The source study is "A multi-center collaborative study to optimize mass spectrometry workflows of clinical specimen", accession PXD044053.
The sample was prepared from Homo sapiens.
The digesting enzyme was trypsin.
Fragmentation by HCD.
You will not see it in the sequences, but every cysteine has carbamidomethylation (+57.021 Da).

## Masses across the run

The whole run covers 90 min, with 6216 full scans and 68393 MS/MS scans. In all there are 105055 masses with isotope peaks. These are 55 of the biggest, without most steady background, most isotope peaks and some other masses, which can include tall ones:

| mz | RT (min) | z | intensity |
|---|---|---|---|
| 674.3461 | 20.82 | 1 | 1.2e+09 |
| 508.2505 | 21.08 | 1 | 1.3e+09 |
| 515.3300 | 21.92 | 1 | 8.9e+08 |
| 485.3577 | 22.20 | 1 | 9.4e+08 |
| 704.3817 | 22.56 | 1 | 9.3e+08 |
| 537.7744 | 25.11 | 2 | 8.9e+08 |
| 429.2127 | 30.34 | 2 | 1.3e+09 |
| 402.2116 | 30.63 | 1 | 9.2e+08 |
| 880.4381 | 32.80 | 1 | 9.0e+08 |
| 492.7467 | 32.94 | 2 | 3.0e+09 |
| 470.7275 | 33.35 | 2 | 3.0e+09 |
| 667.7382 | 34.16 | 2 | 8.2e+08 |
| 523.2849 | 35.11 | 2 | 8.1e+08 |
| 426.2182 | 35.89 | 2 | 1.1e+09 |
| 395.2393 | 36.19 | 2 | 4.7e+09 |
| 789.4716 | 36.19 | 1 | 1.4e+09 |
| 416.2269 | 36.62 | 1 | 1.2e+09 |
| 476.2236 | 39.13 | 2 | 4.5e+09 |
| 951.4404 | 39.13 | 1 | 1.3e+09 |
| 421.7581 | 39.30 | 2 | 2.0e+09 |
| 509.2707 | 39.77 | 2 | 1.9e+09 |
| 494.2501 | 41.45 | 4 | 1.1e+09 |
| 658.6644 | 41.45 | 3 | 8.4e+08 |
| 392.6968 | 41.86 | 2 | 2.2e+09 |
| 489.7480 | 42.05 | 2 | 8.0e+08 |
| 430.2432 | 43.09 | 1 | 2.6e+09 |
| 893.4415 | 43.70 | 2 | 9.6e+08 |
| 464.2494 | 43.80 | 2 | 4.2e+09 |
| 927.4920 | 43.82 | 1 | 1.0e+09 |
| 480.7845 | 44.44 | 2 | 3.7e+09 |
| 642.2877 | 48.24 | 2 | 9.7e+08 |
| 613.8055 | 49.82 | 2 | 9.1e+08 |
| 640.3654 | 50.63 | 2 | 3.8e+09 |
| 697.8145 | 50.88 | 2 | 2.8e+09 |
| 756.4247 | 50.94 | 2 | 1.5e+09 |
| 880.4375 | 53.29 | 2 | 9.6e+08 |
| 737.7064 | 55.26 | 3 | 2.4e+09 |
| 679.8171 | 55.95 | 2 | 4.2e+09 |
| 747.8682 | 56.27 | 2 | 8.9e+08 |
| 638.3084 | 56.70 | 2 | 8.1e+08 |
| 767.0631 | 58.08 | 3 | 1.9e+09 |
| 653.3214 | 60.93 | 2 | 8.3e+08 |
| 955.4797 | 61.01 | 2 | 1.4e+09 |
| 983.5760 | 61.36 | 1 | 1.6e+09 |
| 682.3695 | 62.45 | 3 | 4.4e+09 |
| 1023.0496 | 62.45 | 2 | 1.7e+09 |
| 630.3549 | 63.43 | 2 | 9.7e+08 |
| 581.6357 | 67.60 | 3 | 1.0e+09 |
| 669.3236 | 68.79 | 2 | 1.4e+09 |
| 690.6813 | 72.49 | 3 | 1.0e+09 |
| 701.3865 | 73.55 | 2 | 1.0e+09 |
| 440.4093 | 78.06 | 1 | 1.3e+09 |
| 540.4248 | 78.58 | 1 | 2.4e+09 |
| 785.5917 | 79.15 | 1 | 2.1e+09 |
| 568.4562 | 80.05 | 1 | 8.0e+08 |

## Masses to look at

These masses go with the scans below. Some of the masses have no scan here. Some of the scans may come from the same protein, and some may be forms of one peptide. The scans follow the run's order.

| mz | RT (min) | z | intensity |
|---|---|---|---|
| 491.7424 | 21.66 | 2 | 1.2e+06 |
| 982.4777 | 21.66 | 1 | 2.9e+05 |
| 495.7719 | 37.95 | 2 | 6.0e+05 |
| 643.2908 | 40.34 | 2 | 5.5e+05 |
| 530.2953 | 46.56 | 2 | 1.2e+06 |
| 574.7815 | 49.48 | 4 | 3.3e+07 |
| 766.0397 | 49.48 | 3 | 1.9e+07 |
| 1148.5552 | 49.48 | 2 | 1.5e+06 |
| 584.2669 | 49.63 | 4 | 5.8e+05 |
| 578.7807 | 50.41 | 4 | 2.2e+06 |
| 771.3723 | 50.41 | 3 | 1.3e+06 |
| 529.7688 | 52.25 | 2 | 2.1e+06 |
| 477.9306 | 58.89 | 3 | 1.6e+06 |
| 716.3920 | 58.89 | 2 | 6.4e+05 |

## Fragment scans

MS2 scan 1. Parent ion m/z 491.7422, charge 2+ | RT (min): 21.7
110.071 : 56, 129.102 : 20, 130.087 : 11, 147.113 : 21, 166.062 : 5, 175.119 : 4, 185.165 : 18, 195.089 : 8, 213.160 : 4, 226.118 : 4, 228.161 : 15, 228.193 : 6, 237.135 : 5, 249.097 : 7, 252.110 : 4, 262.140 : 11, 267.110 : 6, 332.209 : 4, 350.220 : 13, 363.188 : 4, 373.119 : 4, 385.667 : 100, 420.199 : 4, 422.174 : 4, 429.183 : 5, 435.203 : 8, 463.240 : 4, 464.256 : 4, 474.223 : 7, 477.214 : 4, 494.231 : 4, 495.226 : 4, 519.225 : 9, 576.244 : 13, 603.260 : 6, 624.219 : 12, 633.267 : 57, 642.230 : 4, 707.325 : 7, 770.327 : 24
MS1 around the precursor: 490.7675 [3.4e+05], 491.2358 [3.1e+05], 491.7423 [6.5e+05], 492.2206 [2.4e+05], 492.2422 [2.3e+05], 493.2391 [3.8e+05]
Annotation: 110.07 is imm(H), 129.10 is y1-H2O, 130.09 is y1-NH3, 147.11 is y1, 185.17 is a2, 195.09 is HG internal, 213.16 is b2, 237.14 is VH internal, 252.11 is HGG internal, 262.14 is y2, 332.21 is b3-H2O, 350.22 is b3, 373.12 is PCD internal, 385.67 is y7²⁺, 422.17 is y3, 435.20 is y8²⁺, 519.23 is y4, 576.24 is y5, 633.27 is y6, 770.33 is y7
Ranked matches: {"LVHGGPCDK": 0.99}
From: Kallikrein-6 (KLK6, Q92876)

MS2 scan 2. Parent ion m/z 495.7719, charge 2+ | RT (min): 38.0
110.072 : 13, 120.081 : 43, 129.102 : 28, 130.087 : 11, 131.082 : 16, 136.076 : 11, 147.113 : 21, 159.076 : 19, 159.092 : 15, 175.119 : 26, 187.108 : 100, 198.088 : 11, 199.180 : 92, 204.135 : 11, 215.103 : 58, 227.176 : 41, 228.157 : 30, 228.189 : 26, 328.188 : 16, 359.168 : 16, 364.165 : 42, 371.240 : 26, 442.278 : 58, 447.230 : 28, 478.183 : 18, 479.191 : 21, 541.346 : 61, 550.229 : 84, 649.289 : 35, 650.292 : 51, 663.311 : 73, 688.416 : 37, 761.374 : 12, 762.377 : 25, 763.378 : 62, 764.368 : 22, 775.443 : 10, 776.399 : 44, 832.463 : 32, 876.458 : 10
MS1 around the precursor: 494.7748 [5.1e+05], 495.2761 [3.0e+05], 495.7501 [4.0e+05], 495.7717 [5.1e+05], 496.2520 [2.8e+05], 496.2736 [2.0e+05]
Annotation: 120.08 is imm(F), 131.08 is a2, 159.08 is b2, 175.12 is y1, 198.09 is b3-H2O, 371.24 is y3, 442.28 is y4, 541.35 is y5, 688.42 is y6, 775.44 is y7, 832.46 is y8
Ranked matches: {"ASGSFVAPVR": 0.99}
From: Cerebellin-3 (CBLN3, Q6UW01)
Likely interfering peptide: DVIIADCGK, charge 2, m/z 495.75; its peaks: 147.11 is y1, 204.14 is y2, 215.10 is b2, 328.19 is b3, 364.17 is y3, 479.19 is y4, 550.23 is y5, 663.31 is y6, 776.40 is y7

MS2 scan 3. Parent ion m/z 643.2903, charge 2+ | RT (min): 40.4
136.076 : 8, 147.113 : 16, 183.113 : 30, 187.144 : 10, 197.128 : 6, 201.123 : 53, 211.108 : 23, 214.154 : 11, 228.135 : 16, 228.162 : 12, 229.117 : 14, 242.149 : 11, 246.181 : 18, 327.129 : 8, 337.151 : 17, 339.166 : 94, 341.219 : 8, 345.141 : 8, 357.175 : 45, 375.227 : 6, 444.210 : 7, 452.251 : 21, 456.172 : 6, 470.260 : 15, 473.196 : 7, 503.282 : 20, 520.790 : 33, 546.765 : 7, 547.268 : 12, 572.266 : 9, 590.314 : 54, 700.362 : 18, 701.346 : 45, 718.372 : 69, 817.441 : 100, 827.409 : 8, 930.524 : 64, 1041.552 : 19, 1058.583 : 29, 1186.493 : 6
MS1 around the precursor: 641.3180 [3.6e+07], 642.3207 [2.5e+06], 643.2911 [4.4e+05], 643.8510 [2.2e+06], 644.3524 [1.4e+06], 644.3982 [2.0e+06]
Annotation: 136.08 is imm(Y), 827.41 is y7, 1186.49 is y10
Ranked matches: {"VDEDGM[Dioxidation]VYAVR": 0.40, "something else": 0.60}
From: Cadherin-2 (CDH2, P19022), if the peptide is right

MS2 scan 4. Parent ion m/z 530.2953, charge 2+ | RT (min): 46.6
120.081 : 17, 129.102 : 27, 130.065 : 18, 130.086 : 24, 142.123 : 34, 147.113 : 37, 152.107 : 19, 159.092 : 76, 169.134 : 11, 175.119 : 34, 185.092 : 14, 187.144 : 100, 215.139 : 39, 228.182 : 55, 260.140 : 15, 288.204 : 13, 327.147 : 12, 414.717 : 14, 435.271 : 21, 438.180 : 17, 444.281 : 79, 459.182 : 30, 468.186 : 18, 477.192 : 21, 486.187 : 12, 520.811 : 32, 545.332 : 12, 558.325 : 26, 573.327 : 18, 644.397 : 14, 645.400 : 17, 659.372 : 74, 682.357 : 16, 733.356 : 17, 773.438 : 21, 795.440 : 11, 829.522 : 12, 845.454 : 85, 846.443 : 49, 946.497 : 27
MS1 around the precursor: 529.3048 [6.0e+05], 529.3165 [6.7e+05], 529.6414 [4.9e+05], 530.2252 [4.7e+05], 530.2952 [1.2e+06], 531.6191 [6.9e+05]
Annotation: 129.10 is y1-H2O, 130.09 is y1-NH3, 147.11 is y1, 159.09 is imm(W), 185.09 is PS internal, 187.14 is a2, 215.14 is b2, 414.72 is y7-NH3²⁺, 444.28 is y4, 558.33 is y5, 659.37 is y6, 845.45 is y7, 946.50 is y8
Ranked matches: {"LTWTNPSIK": 0.99}
From: Interleukin-6 receptor subunit beta (IL6ST, P40189)

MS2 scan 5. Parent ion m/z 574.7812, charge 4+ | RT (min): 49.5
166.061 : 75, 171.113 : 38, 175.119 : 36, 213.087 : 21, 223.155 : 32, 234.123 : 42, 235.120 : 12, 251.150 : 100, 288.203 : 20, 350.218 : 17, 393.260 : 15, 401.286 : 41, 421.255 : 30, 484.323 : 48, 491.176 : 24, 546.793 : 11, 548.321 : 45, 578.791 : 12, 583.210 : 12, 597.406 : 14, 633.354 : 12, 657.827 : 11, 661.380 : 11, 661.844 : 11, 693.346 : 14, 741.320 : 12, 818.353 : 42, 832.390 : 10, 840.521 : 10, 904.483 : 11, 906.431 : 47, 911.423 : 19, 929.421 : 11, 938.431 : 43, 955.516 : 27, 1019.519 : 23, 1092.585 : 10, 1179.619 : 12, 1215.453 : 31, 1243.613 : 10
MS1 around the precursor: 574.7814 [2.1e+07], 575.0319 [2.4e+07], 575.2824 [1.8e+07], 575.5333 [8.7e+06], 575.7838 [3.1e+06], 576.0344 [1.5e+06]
Annotation: 171.11 is b2, 175.12 is y1, 213.09 is PD internal, 223.16 is IH-CO internal, 235.12 is HP internal, 251.15 is IH internal, 288.20 is y2, 350.22 is VIH internal, 393.26 is a4, 401.29 is y3, 421.26 is b4, 484.32 is y4-CH4SO, 491.18 is PDYD internal, 546.79 is y9-CH4SO²⁺, 548.32 is y4, 578.79 is y9²⁺, 597.41 is y5-CH4SO, 657.83 is y11²⁺, 693.35 is y12²⁺, 818.35 is b15²⁺, 832.39 is y14²⁺, 904.48 is y7, 906.43 is y16-CH4SO²⁺, 911.42 is b8, 929.42 is y16-H2O²⁺, 938.43 is y16²⁺, 955.52 is y8-CH4SO, 1019.52 is y8, 1092.59 is y9-CH4SO, 1243.61 is y10
Ranked matches: {"AVIHPDYDAASHDQDIM[Oxidation]LLR": 0.99}
From: Kallikrein-6 (KLK6, Q92876)

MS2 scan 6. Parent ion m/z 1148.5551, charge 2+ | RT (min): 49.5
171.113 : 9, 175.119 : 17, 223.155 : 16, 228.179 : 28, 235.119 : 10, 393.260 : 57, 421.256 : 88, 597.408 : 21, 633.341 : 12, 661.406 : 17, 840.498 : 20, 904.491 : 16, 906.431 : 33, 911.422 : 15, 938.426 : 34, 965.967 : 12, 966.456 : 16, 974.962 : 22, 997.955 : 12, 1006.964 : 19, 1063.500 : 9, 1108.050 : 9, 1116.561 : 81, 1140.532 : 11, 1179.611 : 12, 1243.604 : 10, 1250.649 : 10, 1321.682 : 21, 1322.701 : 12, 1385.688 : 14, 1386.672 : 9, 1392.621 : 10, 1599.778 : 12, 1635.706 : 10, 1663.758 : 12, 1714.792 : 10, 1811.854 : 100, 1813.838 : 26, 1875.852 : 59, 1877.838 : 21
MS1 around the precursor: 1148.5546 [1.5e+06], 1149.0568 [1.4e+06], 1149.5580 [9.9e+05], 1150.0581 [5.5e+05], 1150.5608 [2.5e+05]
The same neutral mass as scan 5, in a different charge state and at about the same time. Recurring here: that scan's b2, b4, b8, y1, y7, y10 and y16²⁺.
Annotation: 171.11 is b2, 175.12 is y1, 235.12 is HP internal, 393.26 is a4, 421.26 is b4, 597.41 is y5-CH4SO, 633.34 is b6, 661.41 is y5, 840.50 is y7-CH4SO, 904.49 is y7, 906.43 is y16-CH4SO²⁺, 911.42 is b8, 938.43 is y16²⁺, 974.96 is y17-CH4SO²⁺, 997.96 is y17-H2O²⁺, 1006.96 is y17²⁺, 1063.50 is y18²⁺, 1116.56 is prec-CH4SO²⁺, 1140.53 is b11, 1179.61 is y10-CH4SO, 1243.60 is y10, 1250.65 is y11-CH4SO, 1321.68 is y12-CH4SO, 1385.69 is y12, 1392.62 is b13, 1599.78 is y14-CH4SO, 1635.71 is b15, 1663.76 is y14, 1714.79 is y15-CH4SO, 1811.85 is y16-CH4SO, 1875.85 is y16, 1877.84 is b17-H2O
Ranked matches: {"AVIHPDYDAASHDQDIM[Oxidation]LLR": 0.99}
From: Kallikrein-6 (KLK6, Q92876)

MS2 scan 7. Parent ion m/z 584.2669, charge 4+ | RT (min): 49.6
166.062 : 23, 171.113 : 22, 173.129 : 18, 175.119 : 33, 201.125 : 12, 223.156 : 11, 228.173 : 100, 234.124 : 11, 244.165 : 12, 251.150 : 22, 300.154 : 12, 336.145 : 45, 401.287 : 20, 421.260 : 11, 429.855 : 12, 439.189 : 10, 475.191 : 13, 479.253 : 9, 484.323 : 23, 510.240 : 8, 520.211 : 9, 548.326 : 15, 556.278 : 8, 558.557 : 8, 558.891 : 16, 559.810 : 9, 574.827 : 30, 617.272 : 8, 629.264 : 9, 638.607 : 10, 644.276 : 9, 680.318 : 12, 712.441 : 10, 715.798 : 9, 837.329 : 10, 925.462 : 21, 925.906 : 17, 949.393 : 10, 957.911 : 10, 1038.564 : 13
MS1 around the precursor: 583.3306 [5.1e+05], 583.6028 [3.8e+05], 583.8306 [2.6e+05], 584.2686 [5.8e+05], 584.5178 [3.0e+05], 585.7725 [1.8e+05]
Compared with scan 5, this peptide measures about 37.94 Da heavier. Recurring here: that scan's b2, b4, y1, y3 and y4. Moved by the same mass, divided by the ion's charge: scan 5's b15²⁺ to 837.33.
Annotation: 171.11 is b2, 175.12 is y1, 336.15 is b6²⁺, 401.29 is y3, 421.26 is b4, 439.19 is b12³⁺, 475.19 is b8²⁺, 484.32 is y4-CH4SO, 520.21 is b14³⁺, 548.33 is y4, 558.56 is b15³⁺, 558.89 is b15³⁺ M+1, 638.61 is y16³⁺, 712.44 is y6-CH4SO, 837.33 is b15²⁺
Ranked matches: {"AVIHPDYDAASHDQDIM[Oxidation]LLR with a calcium ion in place of two protons (+37.947 Da); the site is not settled": 0.90}
From: Kallikrein-6 (KLK6, Q92876)

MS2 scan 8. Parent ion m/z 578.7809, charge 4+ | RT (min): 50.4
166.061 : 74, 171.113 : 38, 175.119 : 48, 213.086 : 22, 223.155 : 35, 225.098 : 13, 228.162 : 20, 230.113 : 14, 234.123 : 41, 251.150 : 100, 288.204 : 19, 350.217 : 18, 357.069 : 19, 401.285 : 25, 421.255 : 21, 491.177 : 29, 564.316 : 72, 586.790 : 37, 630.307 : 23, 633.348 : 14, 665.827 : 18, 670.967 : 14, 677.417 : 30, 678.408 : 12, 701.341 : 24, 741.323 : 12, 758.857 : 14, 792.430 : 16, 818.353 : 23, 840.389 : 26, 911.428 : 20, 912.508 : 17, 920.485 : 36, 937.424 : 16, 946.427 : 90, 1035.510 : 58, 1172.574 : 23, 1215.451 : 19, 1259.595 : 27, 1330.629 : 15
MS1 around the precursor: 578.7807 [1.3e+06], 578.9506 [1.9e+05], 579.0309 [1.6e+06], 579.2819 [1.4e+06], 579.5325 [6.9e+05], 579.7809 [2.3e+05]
Compared with scan 5, this peptide measures about 16.00 Da heavier. Shared peaks include that scan's b2, b4, b8, b15²⁺, y1, y2 and y3. Shifted by that mass, divided by the ion's charge: that scan's y4 to 564.32, y7 to 920.49, y8 to 1035.51, y9²⁺ to 586.79, y10 to 1259.60.
Annotation: 171.11 is b2, 175.12 is y1, 213.09 is PD internal, 223.16 is IH-CO internal, 225.10 is SH internal, 230.11 is AAS internal, 251.15 is IH internal, 288.20 is y2, 350.22 is VIH internal, 401.29 is y3, 421.26 is b4, 491.18 is PDYD internal, 564.32 is y4, 586.79 is y9²⁺, 630.31 is y10²⁺, 665.83 is y11²⁺, 701.34 is y12²⁺, 758.86 is y13²⁺, 792.43 is y6, 818.35 is b15²⁺, 840.39 is y14²⁺, 911.43 is b8, 920.49 is y7, 937.42 is y16-H2O²⁺, 946.43 is y16²⁺, 1035.51 is y8, 1172.57 is y9, 1259.60 is y10, 1330.63 is y11
Ranked matches: {"AVIHPDYDAASHDQDIM[Dioxidation]LLR": 0.90}
From: Kallikrein-6 (KLK6, Q92876)

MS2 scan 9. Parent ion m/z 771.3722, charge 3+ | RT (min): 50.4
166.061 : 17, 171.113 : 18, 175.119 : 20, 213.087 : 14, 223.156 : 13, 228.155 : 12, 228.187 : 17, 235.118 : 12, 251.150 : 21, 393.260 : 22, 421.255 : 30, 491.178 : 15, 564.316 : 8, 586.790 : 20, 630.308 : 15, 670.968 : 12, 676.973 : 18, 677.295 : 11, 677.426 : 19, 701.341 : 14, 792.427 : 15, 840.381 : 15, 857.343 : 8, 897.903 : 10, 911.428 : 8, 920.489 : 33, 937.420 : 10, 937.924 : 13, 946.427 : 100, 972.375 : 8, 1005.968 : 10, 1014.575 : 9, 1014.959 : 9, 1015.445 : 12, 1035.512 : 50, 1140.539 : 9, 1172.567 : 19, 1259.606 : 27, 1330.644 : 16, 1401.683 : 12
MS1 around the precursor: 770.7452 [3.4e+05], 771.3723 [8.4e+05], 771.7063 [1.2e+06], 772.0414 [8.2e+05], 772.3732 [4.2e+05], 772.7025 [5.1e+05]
Same neutral mass as scan 8, in a different charge state and at about the same time. Recurring here: that scan's y9, y9²⁺, y10, y10²⁺, y11, y12²⁺, y14²⁺ and y16²⁺.
Annotation: 171.11 is b2, 175.12 is y1, 213.09 is PD internal, 223.16 is IH-CO internal, 235.12 is HP internal, 251.15 is IH internal, 393.26 is a4, 421.26 is b4, 491.18 is PDYD internal, 564.32 is y4, 586.79 is y9²⁺, 630.31 is y10²⁺, 676.97 is y17³⁺, 701.34 is y12²⁺, 792.43 is y6, 840.38 is y14²⁺, 897.90 is y15²⁺, 911.43 is b8, 920.49 is y7, 937.42 is y16-H2O²⁺, 937.92 is y16-NH3²⁺, 946.43 is y16²⁺, 1014.96 is y17²⁺, 1035.51 is y8, 1140.54 is b11, 1172.57 is y9, 1259.61 is y10, 1330.64 is y11, 1401.68 is y12
Ranked matches: {"AVIHPDYDAASHDQDIM[Dioxidation]LLR": 0.85, "something else": 0.15}
From: Kallikrein-6 (KLK6, Q92876)

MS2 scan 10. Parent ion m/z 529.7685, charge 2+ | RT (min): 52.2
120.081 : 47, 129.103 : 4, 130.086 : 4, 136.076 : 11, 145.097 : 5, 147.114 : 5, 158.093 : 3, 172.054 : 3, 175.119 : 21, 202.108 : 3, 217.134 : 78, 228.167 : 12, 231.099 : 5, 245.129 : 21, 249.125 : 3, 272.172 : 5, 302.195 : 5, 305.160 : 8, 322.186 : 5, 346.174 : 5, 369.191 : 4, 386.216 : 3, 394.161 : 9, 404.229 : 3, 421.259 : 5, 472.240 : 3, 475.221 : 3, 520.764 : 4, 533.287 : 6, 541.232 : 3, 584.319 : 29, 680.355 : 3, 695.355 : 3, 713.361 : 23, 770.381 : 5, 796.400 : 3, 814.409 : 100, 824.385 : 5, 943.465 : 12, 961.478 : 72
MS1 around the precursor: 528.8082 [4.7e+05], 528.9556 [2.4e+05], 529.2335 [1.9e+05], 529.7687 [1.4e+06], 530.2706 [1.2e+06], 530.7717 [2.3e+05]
Annotation: 120.08 is imm(F), 136.08 is imm(Y), 158.09 is y1-NH3, 175.12 is y1, 217.13 is a2, 231.10 is TE internal, 245.13 is b2, 249.13 is FT internal, 305.16 is y2-NH3, 322.19 is y2, 346.17 is b3, 394.16 is TEY internal, 404.23 is y3-NH3, 421.26 is y3, 472.24 is y7-H2O²⁺, 475.22 is b4, 520.76 is prec-H2O²⁺, 541.23 is FTEY internal, 584.32 is y4, 695.36 is y5-H2O, 713.36 is y5, 796.40 is y6-H2O, 814.41 is y6, 943.47 is y7-H2O, 961.48 is y7
Ranked matches: {"PFTEYVFR": 0.99}
From: Interleukin-6 receptor subunit beta (IL6ST, P40189)

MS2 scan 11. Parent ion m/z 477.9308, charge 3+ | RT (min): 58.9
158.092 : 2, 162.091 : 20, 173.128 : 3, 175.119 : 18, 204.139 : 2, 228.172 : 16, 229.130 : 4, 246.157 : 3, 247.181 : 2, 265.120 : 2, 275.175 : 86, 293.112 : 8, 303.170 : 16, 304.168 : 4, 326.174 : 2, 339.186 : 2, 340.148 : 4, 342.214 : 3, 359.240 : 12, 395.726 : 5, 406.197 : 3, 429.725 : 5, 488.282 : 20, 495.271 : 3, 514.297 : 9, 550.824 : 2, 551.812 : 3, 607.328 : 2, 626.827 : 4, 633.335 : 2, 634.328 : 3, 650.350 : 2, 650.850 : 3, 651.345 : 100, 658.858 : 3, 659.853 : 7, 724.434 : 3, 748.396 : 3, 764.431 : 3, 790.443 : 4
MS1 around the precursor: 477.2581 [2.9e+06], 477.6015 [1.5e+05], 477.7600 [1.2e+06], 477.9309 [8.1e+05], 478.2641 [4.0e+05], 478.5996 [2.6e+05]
Annotation: 158.09 is y1-NH3, 173.13 is a2, 175.12 is y1, 326.17 is y5²⁺, 429.73 is y7-H2O²⁺, 495.27 is y8²⁺, 551.81 is y9²⁺, 607.33 is y10-H2O²⁺, 633.34 is y5-H2O, 650.85 is y11-H2O²⁺, 651.35 is y5, 659.85 is y11²⁺, 748.40 is y6, 764.43 is b7-NH3
Ranked matches: {"LSELIQPLPLER with an aluminium ion in place of three protons (+23.958 Da) (unlocalised)": 0.90}
From: Kallikrein-6 (KLK6, Q92876)

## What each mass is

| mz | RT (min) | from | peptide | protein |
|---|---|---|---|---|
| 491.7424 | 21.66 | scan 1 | LVHGGPCDK | KLK6 |
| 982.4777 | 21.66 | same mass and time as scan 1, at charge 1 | LVHGGPCDK | KLK6 |
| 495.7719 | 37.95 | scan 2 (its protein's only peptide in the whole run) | ASGSFVAPVR | CBLN3 (rests on one peptide) |
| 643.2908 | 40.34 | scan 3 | VDEDGM[Dioxidation]VYAVR (only a guess) | CDH2, if the peptide is right |
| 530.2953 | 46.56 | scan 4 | LTWTNPSIK | IL6ST |
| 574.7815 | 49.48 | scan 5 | AVIHPDYDAASHDQDIM[Oxidation]LLR | KLK6 |
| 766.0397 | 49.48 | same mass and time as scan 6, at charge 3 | AVIHPDYDAASHDQDIM[Oxidation]LLR | KLK6 |
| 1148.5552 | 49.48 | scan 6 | AVIHPDYDAASHDQDIM[Oxidation]LLR | KLK6 |
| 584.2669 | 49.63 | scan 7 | AVIHPDYDAASHDQDIM[Oxidation]LLR with a calcium ion in place of two protons (+37.947 Da); the site is not settled | KLK6 |
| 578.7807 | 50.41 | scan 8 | AVIHPDYDAASHDQDIM[Dioxidation]LLR | KLK6 |
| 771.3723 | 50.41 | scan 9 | AVIHPDYDAASHDQDIM[Dioxidation]LLR | KLK6 |
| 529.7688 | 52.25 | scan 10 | PFTEYVFR | IL6ST |
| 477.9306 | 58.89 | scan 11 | LSELIQPLPLER, carrying an aluminium ion in place of three protons (+23.958 Da) at an undetermined site | KLK6 |
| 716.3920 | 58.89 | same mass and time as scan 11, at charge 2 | LSELIQPLPLER + an aluminium ion in place of three protons (+23.958 Da) (site open) | KLK6 |

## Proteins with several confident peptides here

- Scans 1, 5, 6, 7, 8, 9 and 11: 3 peptides of Kallikrein-6 (KLK6, Q92876). These scans cover residues 22-30, 92-111 and 118-129 of its 244 residues.
- Scans 4 and 10: 2 peptides of Interleukin-6 receptor subunit beta (IL6ST, P40189). These scans cover residues 242-250 and 291-298 of its 918 residues.